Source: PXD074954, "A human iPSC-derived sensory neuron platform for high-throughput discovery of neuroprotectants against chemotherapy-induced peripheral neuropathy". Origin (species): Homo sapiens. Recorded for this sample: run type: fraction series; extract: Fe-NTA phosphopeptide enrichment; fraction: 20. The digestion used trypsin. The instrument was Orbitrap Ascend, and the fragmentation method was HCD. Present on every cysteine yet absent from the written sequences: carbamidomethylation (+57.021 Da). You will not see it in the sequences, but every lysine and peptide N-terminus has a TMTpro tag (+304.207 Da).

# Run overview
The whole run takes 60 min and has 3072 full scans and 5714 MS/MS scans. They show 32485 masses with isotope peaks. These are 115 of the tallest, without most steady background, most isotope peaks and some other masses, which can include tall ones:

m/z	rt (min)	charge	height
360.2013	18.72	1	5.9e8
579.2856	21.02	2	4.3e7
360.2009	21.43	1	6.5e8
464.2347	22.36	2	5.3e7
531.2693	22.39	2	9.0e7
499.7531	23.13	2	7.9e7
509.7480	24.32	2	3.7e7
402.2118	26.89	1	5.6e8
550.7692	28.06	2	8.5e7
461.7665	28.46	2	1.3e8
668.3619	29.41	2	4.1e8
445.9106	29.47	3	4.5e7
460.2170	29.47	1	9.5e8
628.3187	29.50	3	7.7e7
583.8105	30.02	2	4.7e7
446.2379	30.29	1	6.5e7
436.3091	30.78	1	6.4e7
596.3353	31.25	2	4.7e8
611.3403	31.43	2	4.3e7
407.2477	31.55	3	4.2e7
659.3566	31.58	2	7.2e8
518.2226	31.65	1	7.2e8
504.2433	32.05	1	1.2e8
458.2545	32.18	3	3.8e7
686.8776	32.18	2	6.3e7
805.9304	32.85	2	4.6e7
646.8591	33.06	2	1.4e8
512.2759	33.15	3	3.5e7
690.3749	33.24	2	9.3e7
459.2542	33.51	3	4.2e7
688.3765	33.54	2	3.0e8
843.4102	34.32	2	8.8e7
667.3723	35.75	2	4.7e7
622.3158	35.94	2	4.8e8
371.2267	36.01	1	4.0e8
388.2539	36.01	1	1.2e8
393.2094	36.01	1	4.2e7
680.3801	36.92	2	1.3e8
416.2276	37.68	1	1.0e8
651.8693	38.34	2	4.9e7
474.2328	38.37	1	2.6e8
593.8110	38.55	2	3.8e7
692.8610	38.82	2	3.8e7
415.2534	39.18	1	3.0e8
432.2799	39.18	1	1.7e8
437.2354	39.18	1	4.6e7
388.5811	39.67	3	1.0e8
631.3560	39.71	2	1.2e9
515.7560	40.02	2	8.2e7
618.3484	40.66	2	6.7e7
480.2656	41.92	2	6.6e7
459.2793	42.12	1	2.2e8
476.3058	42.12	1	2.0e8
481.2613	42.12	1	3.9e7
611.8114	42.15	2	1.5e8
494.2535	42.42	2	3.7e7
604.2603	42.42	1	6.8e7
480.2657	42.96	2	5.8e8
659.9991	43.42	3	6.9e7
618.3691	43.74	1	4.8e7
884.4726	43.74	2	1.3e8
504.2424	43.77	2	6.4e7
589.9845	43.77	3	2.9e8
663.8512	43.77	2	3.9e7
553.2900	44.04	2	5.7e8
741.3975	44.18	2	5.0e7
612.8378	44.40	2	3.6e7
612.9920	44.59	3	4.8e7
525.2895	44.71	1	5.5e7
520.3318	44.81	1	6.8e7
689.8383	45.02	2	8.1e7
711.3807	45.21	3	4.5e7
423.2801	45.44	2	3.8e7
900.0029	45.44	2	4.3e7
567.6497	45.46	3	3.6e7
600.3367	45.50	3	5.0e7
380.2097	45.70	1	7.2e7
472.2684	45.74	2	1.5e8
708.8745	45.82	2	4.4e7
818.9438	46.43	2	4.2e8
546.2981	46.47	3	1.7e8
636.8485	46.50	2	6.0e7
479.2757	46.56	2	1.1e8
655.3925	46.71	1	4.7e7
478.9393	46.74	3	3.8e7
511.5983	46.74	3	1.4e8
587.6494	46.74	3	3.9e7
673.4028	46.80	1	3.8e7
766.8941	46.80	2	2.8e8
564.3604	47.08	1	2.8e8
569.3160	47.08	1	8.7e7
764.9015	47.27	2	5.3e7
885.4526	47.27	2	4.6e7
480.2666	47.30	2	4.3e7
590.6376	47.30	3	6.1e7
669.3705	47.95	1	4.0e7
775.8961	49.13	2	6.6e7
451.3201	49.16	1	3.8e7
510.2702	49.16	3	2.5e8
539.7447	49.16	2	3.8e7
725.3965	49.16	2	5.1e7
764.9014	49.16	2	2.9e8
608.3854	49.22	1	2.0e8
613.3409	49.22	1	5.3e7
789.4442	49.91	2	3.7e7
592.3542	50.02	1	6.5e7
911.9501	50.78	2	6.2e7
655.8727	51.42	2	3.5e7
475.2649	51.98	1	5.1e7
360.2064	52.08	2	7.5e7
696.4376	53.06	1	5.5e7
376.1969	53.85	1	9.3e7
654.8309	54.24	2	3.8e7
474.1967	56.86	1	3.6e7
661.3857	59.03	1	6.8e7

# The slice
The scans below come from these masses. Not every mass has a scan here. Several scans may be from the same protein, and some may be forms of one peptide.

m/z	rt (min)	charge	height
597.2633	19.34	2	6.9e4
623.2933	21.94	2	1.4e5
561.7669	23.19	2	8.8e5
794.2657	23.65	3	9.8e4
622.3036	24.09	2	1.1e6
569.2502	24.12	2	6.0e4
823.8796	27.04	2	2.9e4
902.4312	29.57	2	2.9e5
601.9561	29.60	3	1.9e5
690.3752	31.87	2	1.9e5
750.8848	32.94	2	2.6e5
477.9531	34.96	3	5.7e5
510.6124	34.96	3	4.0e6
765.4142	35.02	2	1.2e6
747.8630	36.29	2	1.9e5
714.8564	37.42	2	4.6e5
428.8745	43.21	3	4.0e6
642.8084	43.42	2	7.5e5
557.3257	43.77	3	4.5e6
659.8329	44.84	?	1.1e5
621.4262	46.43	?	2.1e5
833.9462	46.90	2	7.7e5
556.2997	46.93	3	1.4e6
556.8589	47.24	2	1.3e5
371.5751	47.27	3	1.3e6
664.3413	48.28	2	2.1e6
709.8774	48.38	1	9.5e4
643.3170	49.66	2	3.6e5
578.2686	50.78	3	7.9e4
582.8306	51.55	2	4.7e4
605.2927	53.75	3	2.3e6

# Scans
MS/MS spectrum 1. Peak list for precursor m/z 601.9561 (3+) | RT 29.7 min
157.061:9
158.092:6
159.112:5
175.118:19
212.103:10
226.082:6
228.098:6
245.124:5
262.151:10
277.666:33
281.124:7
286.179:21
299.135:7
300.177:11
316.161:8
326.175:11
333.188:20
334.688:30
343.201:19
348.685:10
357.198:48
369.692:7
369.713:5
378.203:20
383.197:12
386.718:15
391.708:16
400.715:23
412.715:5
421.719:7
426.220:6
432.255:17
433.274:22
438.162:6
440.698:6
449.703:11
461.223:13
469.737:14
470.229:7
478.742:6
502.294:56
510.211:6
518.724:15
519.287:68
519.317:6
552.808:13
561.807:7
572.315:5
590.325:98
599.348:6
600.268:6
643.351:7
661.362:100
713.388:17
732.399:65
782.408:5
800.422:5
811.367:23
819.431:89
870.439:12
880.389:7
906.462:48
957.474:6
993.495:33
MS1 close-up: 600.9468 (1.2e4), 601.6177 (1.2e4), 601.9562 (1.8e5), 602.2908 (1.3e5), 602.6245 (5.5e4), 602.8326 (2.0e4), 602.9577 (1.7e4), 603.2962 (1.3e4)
Peak assignments:
- y1, 175.118
- y2, 262.151
- y3, 333.188
- y4, 432.255
- y5, 519.287
- y6, 590.325
- y7, 661.362
- y8, 732.399
- y9, 819.431
- y10, 906.462
- y11, 993.495
- b1, 433.274
- b2, 600.268
- b4, 811.367
- y1-NH3, 158.092
- y2-NH3, 245.124
- y3-NH3, 316.161
- y6-H2O, 572.315
- y7-H2O, 643.351
- b2-H3PO4, 502.294
- b3-H3PO4, 599.348
- b4-H3PO4, 713.388
- b5-H3PO4, 800.422
- b5-H2O, 880.389
- internal PN, 212.103
- internal PNS-H2O, 281.124
- internal PNS, 299.135
Candidate: QS(+79.97)PNSSSAAASVASR
Assignment confidence: 99%
Source protein: Probable E3 ubiquitin-protein ligase IRF2BPL (IRF2BPL, Q9H1B7)

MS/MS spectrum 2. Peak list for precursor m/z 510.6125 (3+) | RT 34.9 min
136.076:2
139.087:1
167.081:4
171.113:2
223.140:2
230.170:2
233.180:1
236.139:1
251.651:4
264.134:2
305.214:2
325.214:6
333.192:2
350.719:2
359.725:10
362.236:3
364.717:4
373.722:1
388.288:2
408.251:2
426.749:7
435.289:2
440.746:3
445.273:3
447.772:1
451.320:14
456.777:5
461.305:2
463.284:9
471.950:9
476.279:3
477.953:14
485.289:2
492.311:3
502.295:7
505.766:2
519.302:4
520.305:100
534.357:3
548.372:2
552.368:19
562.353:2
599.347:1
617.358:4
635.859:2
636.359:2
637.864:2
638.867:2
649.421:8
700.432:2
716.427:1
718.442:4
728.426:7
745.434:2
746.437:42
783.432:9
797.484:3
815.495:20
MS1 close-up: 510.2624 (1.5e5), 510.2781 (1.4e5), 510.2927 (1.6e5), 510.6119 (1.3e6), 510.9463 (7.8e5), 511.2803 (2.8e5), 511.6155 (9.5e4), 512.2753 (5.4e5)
Peak assignments:
- y1, 451.320
- y2, 552.368
- y3, 649.421
- y3++, 325.214
- y6++, 505.766
- b1, 362.236
- b2, 463.284
- b3, 520.305
- b4, 617.358
- y2-H2O, 534.357
- y4-H3PO4, 718.442
- y4-H3PO4++, 359.725
- y5-H3PO4, 815.495
- y5-H3PO4++, 408.251
- y6-H3PO4++, 456.777
- y7-H3PO4++, 485.289
- b2-H2O, 445.273
- b3-H2O, 502.295
- b4-H2O, 599.347
- b6-H3PO4, 783.432
- a2, 435.289
- a3, 492.311
- p-H3PO4+++, 477.953
- intact tag, 305.214
Candidate: GTGPPS(+79.97)PTK
Assignment confidence: 99%
Source protein: Tubulinyl-Tyr carboxypeptidase 1 (VASH1, Q7L8A9)

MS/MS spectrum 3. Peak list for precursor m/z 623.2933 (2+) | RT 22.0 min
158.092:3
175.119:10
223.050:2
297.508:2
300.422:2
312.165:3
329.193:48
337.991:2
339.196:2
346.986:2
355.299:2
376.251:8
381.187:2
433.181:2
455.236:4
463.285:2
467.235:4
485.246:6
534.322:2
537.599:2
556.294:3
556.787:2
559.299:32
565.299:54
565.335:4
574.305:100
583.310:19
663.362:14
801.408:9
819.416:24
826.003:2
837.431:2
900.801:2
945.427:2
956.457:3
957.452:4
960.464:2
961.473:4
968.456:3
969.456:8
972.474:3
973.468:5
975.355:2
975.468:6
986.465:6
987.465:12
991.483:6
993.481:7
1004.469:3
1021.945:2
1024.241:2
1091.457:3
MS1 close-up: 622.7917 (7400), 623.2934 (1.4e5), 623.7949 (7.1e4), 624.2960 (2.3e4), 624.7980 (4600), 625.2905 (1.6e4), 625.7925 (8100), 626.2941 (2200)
Peak assignments:
- y1, 175.119
- y3, 329.193
- b1, 376.251
- b2, 463.285
- b3, 534.322
- b4, 663.362
- y1-NH3, 158.092
- y3-NH3, 312.165
- y5-H3PO4, 485.246
- b6-H3PO4, 819.416
- p-H3PO4++, 574.305
Candidate: ASAESS(+79.97)PGR
Assignment confidence: 90%
Alternative assignments: ASAES(+79.97)SPGR (prob. 5%)
Too few site-determining ions to place the modification firmly.
Source protein: Rho GTPase-activating protein 39 (ARHGAP39, Q9C0H5)

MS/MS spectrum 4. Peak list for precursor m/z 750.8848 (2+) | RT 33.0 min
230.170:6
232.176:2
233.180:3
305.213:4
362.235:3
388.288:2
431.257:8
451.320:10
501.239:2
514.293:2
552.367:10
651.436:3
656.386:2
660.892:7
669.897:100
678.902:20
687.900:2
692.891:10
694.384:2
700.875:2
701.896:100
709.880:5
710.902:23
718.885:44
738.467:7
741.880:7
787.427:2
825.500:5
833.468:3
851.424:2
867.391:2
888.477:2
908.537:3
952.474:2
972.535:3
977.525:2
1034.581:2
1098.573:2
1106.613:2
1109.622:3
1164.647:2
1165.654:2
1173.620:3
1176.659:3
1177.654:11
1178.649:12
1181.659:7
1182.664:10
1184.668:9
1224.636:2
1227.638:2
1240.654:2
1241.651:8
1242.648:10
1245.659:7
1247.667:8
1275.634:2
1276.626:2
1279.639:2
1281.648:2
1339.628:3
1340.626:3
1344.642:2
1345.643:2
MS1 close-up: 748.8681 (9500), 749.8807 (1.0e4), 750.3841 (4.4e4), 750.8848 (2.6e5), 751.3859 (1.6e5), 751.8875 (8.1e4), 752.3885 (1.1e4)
Peak assignments:
- y1, 451.320
- y2, 552.367
- y3, 651.436
- y4, 738.467
- y5, 825.500
- y6, 972.535
- b1, 362.235
- y6-CH4SO, 908.537
- b2-H3PO4, 431.257
- b6-H3PO4, 851.424
- b7-H3PO4, 952.474
- a2, 501.239
- p-H3PO4++, 701.896
- p-CH4SO++, 718.885
- p-H2O++, 741.880
- intact tag, 305.213
Candidate: GS(+79.97)M(+15.99)SSVTK
Assignment confidence: 99%
Source protein: Semaphorin-6A (SEMA6A, Q9H2E6)

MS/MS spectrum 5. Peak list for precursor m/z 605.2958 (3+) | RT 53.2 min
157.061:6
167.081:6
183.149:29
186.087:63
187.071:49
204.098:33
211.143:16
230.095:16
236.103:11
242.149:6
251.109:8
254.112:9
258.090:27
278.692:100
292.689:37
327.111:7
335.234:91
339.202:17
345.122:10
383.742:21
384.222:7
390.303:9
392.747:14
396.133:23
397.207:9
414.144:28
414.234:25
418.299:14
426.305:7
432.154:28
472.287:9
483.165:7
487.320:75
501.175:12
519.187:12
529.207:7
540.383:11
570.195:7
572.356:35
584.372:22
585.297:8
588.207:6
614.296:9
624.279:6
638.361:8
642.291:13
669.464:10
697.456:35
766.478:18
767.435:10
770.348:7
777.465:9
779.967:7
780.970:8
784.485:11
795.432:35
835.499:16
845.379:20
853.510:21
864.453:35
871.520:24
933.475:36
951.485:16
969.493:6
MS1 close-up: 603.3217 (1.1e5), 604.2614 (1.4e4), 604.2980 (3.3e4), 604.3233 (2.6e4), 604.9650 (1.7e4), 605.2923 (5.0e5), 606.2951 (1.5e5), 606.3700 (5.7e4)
Peak assignments:
- y2, 204.098
- y4, 414.234
- y8, 845.379
- b1, 418.299
- b2, 585.297
- b4, 795.432
- b6, 969.493
- y2-H2O, 186.087
- y2-NH3, 187.071
- y4-NH3, 397.207
- b2-H3PO4, 487.320
- b3-H3PO4, 584.372
- b4-H3PO4, 697.456
- b5-H3PO4, 784.485
- b5-H2O, 864.453
- b6-H3PO4, 871.520
- b6-H2O, 951.485
- a1, 390.303
- a4, 767.435
- internal SPC-H2O, 327.111
- internal PLQ, 339.202
- internal SPC, 345.122
- internal SSPC, 432.154
- internal PCSSP, 529.207
- internal PLSSPC, 642.291
Candidate: IS(+79.97)PLSSPCSSPLQG
Assignment confidence: 99%
Source protein: cGMP-inhibited 3',5'-cyclic phosphodiesterase 3A (PDE3A, Q14432)

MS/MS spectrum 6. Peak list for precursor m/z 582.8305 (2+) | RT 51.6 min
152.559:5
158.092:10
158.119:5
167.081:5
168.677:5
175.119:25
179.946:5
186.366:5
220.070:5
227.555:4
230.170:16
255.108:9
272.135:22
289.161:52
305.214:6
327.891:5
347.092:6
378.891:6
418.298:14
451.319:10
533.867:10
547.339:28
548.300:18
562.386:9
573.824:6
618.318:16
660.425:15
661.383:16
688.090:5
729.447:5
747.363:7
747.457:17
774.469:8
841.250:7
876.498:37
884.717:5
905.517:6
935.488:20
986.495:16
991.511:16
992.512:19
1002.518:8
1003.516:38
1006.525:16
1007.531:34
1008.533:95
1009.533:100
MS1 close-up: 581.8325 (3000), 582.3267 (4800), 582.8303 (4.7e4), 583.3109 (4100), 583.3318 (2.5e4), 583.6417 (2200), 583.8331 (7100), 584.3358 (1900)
Peak assignments:
- y1, 175.119
- y2, 289.161
- y5, 618.318
- y6, 747.363
- b1, 418.298
- b2, 547.339
- b3, 660.425
- b4, 747.457
- b5, 876.498
- y1-NH3, 158.092
- y2-NH3, 272.135
- b4-H2O, 729.447
- p-H2O++, 573.824
- intact tag, 305.214
Candidate: LELSENR
Assignment confidence: 85%
Alternative assignments: anything else (prob. 15%)
Source protein: Acidic leucine-rich nuclear phosphoprotein 32 family member B (ANP32B, Q92688)

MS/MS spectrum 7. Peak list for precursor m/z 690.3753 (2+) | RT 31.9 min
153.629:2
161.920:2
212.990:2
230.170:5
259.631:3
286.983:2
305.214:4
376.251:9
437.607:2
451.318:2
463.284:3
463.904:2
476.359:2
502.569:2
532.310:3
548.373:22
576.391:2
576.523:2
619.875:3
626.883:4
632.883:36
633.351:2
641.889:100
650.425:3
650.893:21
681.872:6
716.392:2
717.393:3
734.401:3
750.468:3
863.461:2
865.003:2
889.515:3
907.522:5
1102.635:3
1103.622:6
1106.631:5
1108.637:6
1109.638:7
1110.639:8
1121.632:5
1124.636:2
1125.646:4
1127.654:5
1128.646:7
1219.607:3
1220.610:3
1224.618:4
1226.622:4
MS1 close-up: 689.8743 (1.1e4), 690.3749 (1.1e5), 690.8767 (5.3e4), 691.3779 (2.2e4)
Peak assignments:
- y1, 451.318
- y2, 548.373
- y4, 750.468
- b1, 376.251
- b2, 463.284
- b3-H3PO4, 532.310
- b4-H3PO4, 633.351
- b5-H3PO4, 734.401
- intact tag, 305.214
Candidate: ASS(+79.97)TTPK
Assignment confidence: 90%
Source protein: THO complex subunit 2 (THOC2, Q8NI27)

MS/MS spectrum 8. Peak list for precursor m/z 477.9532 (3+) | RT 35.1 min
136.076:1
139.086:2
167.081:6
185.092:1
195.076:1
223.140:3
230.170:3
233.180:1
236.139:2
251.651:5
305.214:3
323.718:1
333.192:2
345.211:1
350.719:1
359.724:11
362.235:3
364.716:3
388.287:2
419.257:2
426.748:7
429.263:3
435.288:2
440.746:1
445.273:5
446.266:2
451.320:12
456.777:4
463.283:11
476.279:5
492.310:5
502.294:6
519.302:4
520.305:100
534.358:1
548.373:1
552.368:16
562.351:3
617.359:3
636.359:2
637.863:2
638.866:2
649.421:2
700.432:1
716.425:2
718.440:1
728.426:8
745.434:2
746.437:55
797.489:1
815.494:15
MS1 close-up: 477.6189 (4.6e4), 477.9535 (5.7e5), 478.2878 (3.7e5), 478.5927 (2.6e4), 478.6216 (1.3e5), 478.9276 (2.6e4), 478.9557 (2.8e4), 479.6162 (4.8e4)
Compared with scan 2, this peptide measures about 97.98 Da lighter. Shared peaks include scan 2's b1, b2, b3, b4, y1, y2 and y3. Shifted by that mass, divided by the ion's charge: that scan's y6++ to 456.777.
Peak assignments:
- y1, 451.320
- y2, 552.368
- y3, 649.421
- y4, 718.440
- y4++, 359.724
- y5, 815.494
- y6++, 456.777
- b1, 362.235
- b2, 463.283
- b3, 520.305
- b4, 617.359
- y2-H2O, 534.358
- y4-H2O, 700.432
- y4-H2O++, 350.719
- y5-H2O, 797.489
- y7-H2O++, 476.279
- b2-H2O, 445.273
- b3-H2O, 502.294
- a2, 435.288
- a3, 492.310
- p++, 716.425
- internal PS(-18.01)-CO, 139.086
- internal PS(-18.01), 167.081
- intact tag, 305.214
Candidate: GTGPPS(-18.01)PTK
Assignment confidence: 90%
Source protein: Tubulinyl-Tyr carboxypeptidase 1 (VASH1, Q7L8A9)

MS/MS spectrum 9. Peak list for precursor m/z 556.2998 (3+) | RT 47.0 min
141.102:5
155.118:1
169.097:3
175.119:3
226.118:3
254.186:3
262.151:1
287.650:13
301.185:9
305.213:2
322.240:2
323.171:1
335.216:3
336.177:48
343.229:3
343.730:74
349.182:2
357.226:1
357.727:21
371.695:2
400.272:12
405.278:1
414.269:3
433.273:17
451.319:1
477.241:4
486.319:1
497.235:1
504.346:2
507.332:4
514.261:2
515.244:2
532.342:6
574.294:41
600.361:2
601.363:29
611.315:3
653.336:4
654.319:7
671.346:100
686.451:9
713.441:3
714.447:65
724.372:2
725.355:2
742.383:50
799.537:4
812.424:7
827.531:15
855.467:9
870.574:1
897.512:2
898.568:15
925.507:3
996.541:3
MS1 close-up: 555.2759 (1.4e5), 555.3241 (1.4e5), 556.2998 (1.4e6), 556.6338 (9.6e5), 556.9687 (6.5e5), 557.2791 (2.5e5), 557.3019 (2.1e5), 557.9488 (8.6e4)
Peak assignments:
- y1, 175.119
- y2, 262.151
- y3, 349.182
- y4, 477.241
- y5, 574.294
- y5++, 287.650
- y6, 671.346
- y6++, 336.177
- y7, 742.383
- y7++, 371.695
- y8, 855.467
- b1, 433.273
- b2, 532.342
- b4, 812.424
- b5, 925.507
- b6, 996.541
- y6-H2O, 653.336
- y6-NH3, 654.319
- y7-H2O, 724.372
- y7-NH3, 725.355
- b3-H3PO4, 601.363
- b4-H3PO4, 714.447
- b5-H3PO4, 827.531
- b6-H3PO4, 898.568
- a1, 405.278
- a2, 504.346
- a5, 897.512
- internal AP-CO, 141.102
- internal AP, 169.097
- internal PQ, 226.118
- internal PPQ, 323.171
- internal PPQSS, 497.235
- intact tag, 305.213
Candidate: QVS(+79.97)LIAPPQSSR
Assignment confidence: 99%
Source protein: Isoform 6 of Zinc finger protein 64 (ZFP64, Q9NTW7-4) (or a close relative)

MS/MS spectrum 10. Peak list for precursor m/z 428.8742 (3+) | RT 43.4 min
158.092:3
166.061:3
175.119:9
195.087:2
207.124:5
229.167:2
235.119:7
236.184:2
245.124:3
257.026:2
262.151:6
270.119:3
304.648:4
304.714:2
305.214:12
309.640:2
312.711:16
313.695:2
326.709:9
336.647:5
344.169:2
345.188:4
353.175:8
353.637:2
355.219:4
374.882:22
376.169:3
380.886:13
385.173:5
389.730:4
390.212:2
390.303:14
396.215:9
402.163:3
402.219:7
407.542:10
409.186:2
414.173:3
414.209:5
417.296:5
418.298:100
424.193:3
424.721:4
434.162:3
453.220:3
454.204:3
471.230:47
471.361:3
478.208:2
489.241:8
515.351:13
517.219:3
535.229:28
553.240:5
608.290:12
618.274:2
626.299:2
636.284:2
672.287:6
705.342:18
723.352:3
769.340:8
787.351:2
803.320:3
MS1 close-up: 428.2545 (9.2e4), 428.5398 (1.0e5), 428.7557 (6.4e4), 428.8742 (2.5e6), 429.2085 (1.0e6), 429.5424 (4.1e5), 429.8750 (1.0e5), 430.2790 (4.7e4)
Peak assignments:
- y1, 175.119
- y2, 262.151
- y3, 409.186
- y7++, 434.162
- b1, 418.298
- b2, 515.351
- b3++, 326.709
- b4++, 355.219
- y1-NH3, 158.092
- y2-NH3, 245.124
- y3-CH4SO, 345.188
- y4-H3PO4, 478.208
- y5-H3PO4, 535.229
- y6-H3PO4, 672.287
- y6-H3PO4++, 336.647
- y7-H3PO4, 769.340
- y7-CH4SO, 803.320
- y7-H3PO4++, 385.173
- y7-CH4SO++, 402.163
- b5-H3PO4++, 389.730
- a1, 390.303
- p-H3PO4+++, 396.215
- p-CH4SO+++, 407.542
- internal HG, 195.087
- internal PH-CO, 207.124
- internal PH, 235.119
- intact tag, 305.214
Candidate: LPHGS(+79.97)M(+15.99)SR
Assignment confidence: 99%
Source protein: Frizzled-3 (FZD3, Q9NPG1)

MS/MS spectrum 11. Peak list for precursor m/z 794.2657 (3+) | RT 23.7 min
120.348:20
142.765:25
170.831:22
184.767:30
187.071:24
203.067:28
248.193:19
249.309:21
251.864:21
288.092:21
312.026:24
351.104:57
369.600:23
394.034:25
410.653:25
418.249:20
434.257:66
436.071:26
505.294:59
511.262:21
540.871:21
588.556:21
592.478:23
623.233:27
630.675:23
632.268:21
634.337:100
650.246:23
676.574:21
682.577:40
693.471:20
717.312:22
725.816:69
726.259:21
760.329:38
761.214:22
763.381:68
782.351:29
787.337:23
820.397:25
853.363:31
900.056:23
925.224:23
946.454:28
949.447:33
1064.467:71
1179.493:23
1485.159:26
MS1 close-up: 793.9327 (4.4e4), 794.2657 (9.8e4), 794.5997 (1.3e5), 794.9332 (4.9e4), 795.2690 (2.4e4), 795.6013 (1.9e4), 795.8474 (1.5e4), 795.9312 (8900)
Peak assignments: none
Candidate: not identified

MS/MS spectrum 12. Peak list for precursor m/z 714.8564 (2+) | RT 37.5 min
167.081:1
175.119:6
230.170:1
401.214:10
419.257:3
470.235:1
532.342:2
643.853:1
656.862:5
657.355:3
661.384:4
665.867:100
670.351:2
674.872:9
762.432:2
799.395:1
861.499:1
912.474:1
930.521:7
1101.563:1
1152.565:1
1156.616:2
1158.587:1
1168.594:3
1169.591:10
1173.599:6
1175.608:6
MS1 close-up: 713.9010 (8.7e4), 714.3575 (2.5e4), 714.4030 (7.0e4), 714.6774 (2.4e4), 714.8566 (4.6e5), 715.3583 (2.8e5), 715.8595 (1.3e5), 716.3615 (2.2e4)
Peak assignments:
- y1, 175.119
- y3, 401.214
- b1, 419.257
- b2, 532.342
- b3, 661.384
- b4, 762.432
- b5, 861.499
- y4-H3PO4, 470.235
- y6-H3PO4, 670.351
- y7-H3PO4, 799.395
- y8-H3PO4, 912.474
- b6-H3PO4, 930.521
- b8-H3PO4, 1156.616
- p-H3PO4++, 665.867
Candidate: NLETVS(+79.97)PER
Assignment confidence: 99%
Source protein: Nuclear protein MDM1 (MDM1, Q8TC05)

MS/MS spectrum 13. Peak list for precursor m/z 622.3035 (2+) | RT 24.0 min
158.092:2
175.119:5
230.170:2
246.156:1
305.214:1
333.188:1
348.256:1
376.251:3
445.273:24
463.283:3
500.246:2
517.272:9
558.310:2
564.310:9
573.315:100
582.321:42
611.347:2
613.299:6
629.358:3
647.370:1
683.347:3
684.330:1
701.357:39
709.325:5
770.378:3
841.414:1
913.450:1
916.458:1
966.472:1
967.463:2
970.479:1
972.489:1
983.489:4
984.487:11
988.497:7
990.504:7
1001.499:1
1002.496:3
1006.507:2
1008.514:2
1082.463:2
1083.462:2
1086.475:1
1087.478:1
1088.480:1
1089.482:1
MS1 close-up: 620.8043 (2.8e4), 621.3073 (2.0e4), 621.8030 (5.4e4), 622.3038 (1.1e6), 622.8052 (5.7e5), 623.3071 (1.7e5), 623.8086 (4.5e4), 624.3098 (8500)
Peak assignments:
- y1, 175.119
- y2, 246.156
- y3, 333.188
- y5, 517.272
- y7, 701.357
- b1, 376.251
- y1-NH3, 158.092
- y5-NH3, 500.246
- y7-H2O, 683.347
- y7-NH3, 684.330
- y8-H3PO4, 770.378
- b2-H3PO4, 445.273
- b4-H3PO4, 629.358
- b4-H2O, 709.325
- a1, 348.256
- p-H3PO4++, 573.315
- p-H2O++, 613.299
- intact tag, 305.214
Candidate: AS(+79.97)PSPSSAR
Assignment confidence: 99%
Source protein: Coiled-coil domain-containing protein 177 (CCDC177, Q9NQR7)

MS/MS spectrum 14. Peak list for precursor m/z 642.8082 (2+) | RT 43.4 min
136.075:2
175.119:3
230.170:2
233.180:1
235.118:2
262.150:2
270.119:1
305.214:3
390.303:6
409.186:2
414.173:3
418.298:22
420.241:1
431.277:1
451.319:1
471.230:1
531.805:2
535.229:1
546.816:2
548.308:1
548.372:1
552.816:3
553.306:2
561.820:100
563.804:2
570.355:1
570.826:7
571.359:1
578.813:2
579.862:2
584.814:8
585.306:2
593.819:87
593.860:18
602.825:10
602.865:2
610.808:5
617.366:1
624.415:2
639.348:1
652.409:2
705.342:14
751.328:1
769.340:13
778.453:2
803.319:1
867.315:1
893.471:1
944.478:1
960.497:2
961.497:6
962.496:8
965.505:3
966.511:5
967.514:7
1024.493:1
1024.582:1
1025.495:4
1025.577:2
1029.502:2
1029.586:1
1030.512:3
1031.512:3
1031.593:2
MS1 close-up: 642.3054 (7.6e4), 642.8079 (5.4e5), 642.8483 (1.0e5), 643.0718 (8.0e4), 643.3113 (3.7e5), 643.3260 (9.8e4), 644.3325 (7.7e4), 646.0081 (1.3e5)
The same neutral mass as scan 10, at another charge and at about the same time. The peaks in common include that scan's b1, y1, y2 and y3.
Peak assignments:
- y1, 175.119
- y2, 262.150
- y3, 409.186
- y7, 867.315
- b1, 418.298
- b3, 652.409
- y5-H3PO4, 535.229
- y7-H3PO4, 769.340
- y7-CH4SO, 803.319
- b5-H3PO4, 778.453
- a1, 390.303
- a3, 624.415
- p-H3PO4++, 593.819
- p-CH4SO++, 610.808
- intact tag, 305.214
Candidate: LPHGS(+79.97)M(+15.99)SR
Assignment confidence: 99%
Source protein: Frizzled-3 (FZD3, Q9NPG1)

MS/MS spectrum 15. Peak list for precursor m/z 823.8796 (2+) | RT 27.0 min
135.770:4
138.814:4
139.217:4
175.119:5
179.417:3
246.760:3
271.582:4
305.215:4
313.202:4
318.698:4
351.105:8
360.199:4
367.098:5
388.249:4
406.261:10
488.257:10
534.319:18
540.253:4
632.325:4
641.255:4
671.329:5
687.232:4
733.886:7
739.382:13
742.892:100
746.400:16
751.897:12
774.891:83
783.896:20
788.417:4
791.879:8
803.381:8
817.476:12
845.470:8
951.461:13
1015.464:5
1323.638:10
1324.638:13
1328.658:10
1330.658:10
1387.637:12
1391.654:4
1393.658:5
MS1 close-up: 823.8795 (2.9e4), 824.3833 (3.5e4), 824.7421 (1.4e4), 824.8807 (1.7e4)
Peak assignments:
- y1, 175.119
- y3, 360.199
- y4, 488.257
- b1, 406.261
- b2, 534.319
- b4, 746.400
- b5, 845.470
- y7-H3PO4, 803.381
- y9-H3PO4, 1015.464
- a5, 817.476
- p-H3PO4++, 774.891
- p-CH4SO++, 791.879
- intact tag, 305.215
Candidate: TQPDVM(+15.99)S(+79.97)QNAR
Assignment confidence: 99%
Source protein: Serine/threonine-protein kinase SMG1 (SMG1, Q96Q15)

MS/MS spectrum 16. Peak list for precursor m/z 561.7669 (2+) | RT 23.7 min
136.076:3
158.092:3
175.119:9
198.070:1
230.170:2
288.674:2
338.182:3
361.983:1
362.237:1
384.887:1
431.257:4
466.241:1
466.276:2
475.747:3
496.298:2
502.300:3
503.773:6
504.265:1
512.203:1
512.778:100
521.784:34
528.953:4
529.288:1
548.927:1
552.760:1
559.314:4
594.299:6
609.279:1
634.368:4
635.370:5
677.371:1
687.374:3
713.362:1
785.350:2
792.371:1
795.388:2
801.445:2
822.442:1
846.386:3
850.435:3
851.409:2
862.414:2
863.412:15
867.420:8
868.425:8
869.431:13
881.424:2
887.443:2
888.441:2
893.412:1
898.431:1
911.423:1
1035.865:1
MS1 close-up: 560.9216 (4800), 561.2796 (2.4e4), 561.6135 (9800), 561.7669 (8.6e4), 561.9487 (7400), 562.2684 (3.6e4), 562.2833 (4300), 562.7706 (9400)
Peak assignments: none
Candidate: none found

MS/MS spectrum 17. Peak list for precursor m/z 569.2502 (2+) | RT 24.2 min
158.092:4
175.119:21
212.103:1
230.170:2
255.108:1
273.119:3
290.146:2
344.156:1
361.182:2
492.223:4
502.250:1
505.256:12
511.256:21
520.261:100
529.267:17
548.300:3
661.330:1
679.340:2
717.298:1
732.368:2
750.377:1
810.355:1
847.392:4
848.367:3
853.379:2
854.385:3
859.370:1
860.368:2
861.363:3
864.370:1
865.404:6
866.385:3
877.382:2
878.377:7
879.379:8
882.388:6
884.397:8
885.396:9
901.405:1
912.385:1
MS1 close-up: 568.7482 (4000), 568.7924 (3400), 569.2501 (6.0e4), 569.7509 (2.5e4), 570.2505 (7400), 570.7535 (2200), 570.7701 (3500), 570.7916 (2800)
Peak assignments:
- y1, 175.119
- y2, 290.146
- y3, 361.182
- y4, 492.223
- y1-NH3, 158.092
- y2-NH3, 273.119
- y3-NH3, 344.156
- b3-H3PO4, 548.300
- b4-H3PO4, 679.340
- b5-H3PO4, 750.377
- b6-H3PO4, 865.404
- p-H3PO4++, 520.261
Candidate: S(+79.97)SSMADR
Assignment confidence: 40%
Alternative assignments: SSS(+79.97)MADR (prob. 30%); SS(+79.97)SMADR (prob. 25%)
Too few site-determining ions to place the modification firmly.
Source protein: BAG family molecular chaperone regulator 2 (BAG2, O95816)

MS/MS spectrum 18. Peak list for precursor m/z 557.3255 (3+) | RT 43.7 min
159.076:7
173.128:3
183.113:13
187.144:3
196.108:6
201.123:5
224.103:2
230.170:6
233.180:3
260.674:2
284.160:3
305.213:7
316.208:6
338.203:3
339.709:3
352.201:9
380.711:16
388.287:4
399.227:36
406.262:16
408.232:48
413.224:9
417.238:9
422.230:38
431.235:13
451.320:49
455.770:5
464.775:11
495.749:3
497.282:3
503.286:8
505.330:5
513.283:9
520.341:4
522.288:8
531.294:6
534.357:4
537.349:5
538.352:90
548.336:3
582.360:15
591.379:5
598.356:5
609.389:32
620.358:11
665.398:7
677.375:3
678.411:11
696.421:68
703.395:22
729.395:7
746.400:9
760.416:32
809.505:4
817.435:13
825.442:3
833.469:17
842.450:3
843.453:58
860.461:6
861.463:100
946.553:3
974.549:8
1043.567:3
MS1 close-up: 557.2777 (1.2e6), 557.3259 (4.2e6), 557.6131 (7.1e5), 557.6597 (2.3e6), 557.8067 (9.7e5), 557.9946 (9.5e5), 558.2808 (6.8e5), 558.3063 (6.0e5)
Peak assignments:
- y1, 451.320
- y2, 538.352
- y3, 609.389
- y4, 696.421
- y5, 809.505
- b1, 406.262
- b4, 703.395
- b5, 760.416
- b6, 861.463
- b7, 974.549
- y2-H2O, 520.341
- y2-H2O++, 260.674
- y3-H2O, 591.379
- y4-H2O, 678.411
- y4-H2O++, 339.709
- b6-H2O, 843.453
- b8-H2O, 1043.567
- a6, 833.469
- a7, 946.553
- internal GT, 159.076
- internal IS-CO, 173.128
- internal IS(-18.01), 183.113
- internal IS, 201.123
- intact tag, 305.213
Candidate: TIS(-18.01)DGTISASK
Assignment confidence: 80%
Alternative assignments: TISD(-18.01)GTISASK (prob. 5%); anything else (prob. 15%)
Too few site-determining ions to place the modification firmly.
Source protein: Formin-binding protein 1-like (FNBP1L, Q5T0N5)

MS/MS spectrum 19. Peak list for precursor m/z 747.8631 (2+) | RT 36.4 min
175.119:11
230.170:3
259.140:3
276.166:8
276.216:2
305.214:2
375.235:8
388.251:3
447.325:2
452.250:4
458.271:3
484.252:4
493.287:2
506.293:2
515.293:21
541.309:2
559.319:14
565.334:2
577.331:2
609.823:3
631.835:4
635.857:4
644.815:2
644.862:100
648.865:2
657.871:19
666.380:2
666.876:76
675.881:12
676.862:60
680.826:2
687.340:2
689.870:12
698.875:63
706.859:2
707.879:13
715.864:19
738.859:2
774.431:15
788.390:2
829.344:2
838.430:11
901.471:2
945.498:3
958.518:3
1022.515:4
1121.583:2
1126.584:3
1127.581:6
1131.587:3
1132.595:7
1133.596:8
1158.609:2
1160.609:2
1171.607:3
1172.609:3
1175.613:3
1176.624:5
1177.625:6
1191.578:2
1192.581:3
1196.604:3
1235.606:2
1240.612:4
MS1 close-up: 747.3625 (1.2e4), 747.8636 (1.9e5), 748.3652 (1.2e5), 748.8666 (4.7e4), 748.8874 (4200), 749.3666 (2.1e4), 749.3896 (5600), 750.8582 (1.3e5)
Peak assignments:
- y1, 175.119
- y2, 276.166
- y3, 375.235
- y7, 829.344
- b1, 452.250
- b2, 565.334
- b3, 666.380
- b5, 838.430
- y2-NH3, 259.140
- y4-H3PO4, 458.271
- y5-H3PO4, 559.319
- y9-H3PO4, 945.498
- b5-CH4SO, 774.431
- b7-H3PO4, 1022.515
- b8-H3PO4, 1121.583
- p-H3PO4++, 698.875
- p-CH4SO++, 715.864
- p-H2O++, 738.859
- intact tag, 305.214
Candidate: M(+15.99)LTGDTT(+79.97)VTR
Assignment confidence: 85%
Alternative assignments: M(+15.99)LTGDT(+79.97)TVTR (prob. 15%)
Too few site-determining ions to place the modification firmly.
Source protein: Phospholipid-transporting ATPase ABCA1 (ABCA1, O95477)

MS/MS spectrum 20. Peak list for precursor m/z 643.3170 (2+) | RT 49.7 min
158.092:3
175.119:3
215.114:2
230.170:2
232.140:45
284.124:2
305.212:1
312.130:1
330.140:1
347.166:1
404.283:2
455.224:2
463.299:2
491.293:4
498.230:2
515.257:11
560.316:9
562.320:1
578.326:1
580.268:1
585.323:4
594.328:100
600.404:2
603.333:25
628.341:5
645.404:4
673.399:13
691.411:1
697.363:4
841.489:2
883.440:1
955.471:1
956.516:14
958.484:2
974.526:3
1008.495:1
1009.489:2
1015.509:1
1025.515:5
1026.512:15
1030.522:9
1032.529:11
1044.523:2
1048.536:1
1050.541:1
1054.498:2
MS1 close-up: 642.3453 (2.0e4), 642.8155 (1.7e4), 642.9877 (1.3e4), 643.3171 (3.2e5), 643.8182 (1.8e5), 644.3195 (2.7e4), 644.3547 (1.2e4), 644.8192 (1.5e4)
Peak assignments:
- y1, 175.119
- y2, 232.140
- y3, 347.166
- y5, 515.257
- y6, 628.341
- b1, 491.293
- b6, 1054.498
- y1-NH3, 158.092
- y2-NH3, 215.114
- y3-NH3, 330.140
- y5-NH3, 498.230
- y7-H3PO4, 697.363
- b2-H3PO4, 560.316
- b3-H3PO4, 673.399
- b5-H3PO4, 841.489
- b6-H3PO4, 956.516
- a1, 463.299
- p-H3PO4++, 594.328
- internal PAD, 284.124
- intact tag, 305.212
Candidate: WS(+79.97)IPADGR
Assignment confidence: 99%
Source protein: GTP-binding protein GEM (GEM, P55040)

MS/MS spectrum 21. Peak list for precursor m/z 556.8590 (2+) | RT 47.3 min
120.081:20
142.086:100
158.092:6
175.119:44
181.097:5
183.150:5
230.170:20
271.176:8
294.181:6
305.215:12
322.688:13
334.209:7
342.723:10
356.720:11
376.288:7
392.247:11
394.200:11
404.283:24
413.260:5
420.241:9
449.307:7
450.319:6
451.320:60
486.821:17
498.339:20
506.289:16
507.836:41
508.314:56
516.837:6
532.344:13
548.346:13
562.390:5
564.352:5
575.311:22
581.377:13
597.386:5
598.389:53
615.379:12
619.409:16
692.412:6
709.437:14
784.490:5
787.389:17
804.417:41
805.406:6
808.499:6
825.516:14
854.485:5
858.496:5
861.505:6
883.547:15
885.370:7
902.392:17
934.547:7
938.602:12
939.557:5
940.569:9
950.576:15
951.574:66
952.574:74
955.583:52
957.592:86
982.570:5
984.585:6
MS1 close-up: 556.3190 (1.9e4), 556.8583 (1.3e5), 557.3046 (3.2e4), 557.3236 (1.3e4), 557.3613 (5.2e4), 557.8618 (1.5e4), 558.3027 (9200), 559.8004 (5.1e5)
Peak assignments:
- y1, 175.119
- y4, 498.339
- y5, 581.377
- y6, 709.437
- b1, 404.283
- b2, 532.344
- b3, 615.379
- b5, 825.516
- b6, 938.602
- y1-NH3, 158.092
- y2-NH3, 271.176
- y5-NH3, 564.352
- y6-NH3, 692.412
- a1, 376.288
- p-NH3++, 548.346
- intact tag, 305.215
Candidate: VQT(-18.01)PLLR
Assignment confidence: 90%
Source protein: Septin-9 (SEPTIN9, Q9UHD8)

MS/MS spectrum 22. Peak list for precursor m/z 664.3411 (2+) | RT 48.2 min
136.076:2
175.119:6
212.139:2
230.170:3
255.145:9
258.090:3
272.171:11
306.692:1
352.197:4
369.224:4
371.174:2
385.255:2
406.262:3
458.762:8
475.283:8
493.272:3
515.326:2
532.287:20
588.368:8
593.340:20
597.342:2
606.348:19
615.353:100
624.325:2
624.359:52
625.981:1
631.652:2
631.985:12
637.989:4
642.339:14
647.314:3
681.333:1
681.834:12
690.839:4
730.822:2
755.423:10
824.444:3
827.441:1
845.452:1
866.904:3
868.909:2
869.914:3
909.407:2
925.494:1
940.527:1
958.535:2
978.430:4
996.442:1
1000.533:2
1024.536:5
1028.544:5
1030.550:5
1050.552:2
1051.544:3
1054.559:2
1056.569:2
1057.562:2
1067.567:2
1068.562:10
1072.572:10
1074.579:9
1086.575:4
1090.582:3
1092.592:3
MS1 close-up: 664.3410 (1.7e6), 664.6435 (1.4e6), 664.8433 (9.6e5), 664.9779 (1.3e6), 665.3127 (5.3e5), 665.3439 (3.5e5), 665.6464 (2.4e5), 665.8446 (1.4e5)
Peak assignments:
- y1, 175.119
- y2, 272.171
- y3, 385.255
- y5, 642.339
- y6, 755.423
- b1, 406.262
- y2-NH3, 255.145
- y7-H3PO4, 824.444
- b2-H3PO4, 475.283
- b3-H3PO4, 588.368
- b5-H3PO4, 845.452
- b6-H3PO4, 958.535
- p-H3PO4++, 615.353
- internal LPC, 371.174
Candidate: TS(+79.97)LPCIPR
Assignment confidence: 98%
Source protein: cGMP-inhibited 3',5'-cyclic phosphodiesterase 3A (PDE3A, Q14432)

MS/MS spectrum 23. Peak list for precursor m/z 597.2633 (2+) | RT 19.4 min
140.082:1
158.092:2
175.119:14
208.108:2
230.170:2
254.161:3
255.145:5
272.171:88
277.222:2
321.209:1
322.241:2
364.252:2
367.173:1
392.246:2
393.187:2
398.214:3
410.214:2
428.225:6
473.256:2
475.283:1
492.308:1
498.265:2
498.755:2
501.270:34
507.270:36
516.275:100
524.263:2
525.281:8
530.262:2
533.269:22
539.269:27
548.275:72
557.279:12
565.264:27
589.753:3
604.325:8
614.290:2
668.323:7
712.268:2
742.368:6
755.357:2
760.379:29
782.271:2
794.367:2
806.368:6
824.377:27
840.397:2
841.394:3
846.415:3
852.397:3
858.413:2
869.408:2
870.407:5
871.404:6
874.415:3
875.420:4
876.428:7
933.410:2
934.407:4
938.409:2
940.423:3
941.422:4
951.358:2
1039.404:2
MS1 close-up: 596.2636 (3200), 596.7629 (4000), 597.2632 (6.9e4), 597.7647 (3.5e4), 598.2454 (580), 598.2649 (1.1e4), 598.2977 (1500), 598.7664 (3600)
Peak assignments:
- y1, 175.119
- y2, 272.171
- b1, 392.246
- b3, 668.323
- b4, 755.357
- y1-NH3, 158.092
- y2-H2O, 254.161
- y2-NH3, 255.145
- y4-H3PO4, 428.225
- b2-CH4SO, 475.283
- b3-CH4SO, 604.325
- b5-H3PO4, 824.377
- a1, 364.252
- p-H3PO4++, 548.275
- p-CH4SO++, 565.264
Candidate: SM(+15.99)ESS(+79.97)PR
Assignment confidence: 99%
Source protein: Lysine-rich nucleolar protein 1 (KNOP1, Q1ED39)

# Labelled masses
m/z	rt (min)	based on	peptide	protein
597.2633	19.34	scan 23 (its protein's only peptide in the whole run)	SM(+15.99)ESS(+79.97)PR	KNOP1 (rests on one peptide)
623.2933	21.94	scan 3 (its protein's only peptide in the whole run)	ASAESS(+79.97)PGR (site uncertain)	ARHGAP39 (rests on one peptide)
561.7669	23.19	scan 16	not assigned	-
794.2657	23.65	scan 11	not assigned	-
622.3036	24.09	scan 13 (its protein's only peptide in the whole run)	AS(+79.97)PSPSSAR	CCDC177 (rests on one peptide)
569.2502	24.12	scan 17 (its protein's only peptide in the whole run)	S(+79.97)SSMADR (site uncertain)	BAG2 (rests on one peptide)
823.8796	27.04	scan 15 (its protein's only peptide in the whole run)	TQPDVM(+15.99)S(+79.97)QNAR	SMG1 (rests on one peptide)
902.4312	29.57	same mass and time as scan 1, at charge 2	QS(+79.97)PNSSSAAASVASR	IRF2BPL
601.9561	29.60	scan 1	QS(+79.97)PNSSSAAASVASR	IRF2BPL
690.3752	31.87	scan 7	ASS(+79.97)TTPK	THOC2
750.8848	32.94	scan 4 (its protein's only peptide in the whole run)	GS(+79.97)M(+15.99)SSVTK	SEMA6A (rests on one peptide)
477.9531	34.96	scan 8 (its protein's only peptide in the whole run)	GTGPPS(-18.01)PTK	VASH1 (rests on one peptide)
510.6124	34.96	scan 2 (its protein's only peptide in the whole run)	GTGPPS(+79.97)PTK	VASH1 (rests on one peptide)
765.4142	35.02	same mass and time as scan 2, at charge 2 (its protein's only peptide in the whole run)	GTGPPS(+79.97)PTK	VASH1 (rests on one peptide)
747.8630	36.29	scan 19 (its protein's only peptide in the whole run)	M(+15.99)LTGDTT(+79.97)VTR (site uncertain)	ABCA1 (rests on one peptide)
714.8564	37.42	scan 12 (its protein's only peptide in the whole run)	NLETVS(+79.97)PER	MDM1 (rests on one peptide)
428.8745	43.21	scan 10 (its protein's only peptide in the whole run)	LPHGS(+79.97)M(+15.99)SR	FZD3 (rests on one peptide)
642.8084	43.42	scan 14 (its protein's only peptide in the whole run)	LPHGS(+79.97)M(+15.99)SR	FZD3 (rests on one peptide)
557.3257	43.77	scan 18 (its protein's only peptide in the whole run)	TIS(-18.01)DGTISASK (site uncertain)	FNBP1L (rests on one peptide)
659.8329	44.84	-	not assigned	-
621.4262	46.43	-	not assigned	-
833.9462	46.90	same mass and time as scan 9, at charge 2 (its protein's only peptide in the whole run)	QVS(+79.97)LIAPPQSSR	ZFP64 (or a close relative) (rests on one peptide)
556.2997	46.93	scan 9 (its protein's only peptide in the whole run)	QVS(+79.97)LIAPPQSSR	ZFP64 (or a close relative) (rests on one peptide)
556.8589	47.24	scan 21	VQT(-18.01)PLLR	SEPTIN9
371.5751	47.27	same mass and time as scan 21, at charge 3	VQT(-18.01)PLLR	SEPTIN9
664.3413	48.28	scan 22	TS(+79.97)LPCIPR	PDE3A
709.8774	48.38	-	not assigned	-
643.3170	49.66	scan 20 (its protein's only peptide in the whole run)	WS(+79.97)IPADGR	GEM (rests on one peptide)
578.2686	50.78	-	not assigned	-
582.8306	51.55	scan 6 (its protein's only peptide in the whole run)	LELSENR	ANP32B (rests on one peptide)
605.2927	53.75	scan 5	IS(+79.97)PLSSPCSSPLQG	PDE3A

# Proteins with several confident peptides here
- Scans 5 and 22: 2 peptides of cGMP-inhibited 3',5'-cyclic phosphodiesterase 3A (PDE3A, Q14432). These scans cover residues 311-318 and 519-532 of its 1141 residues.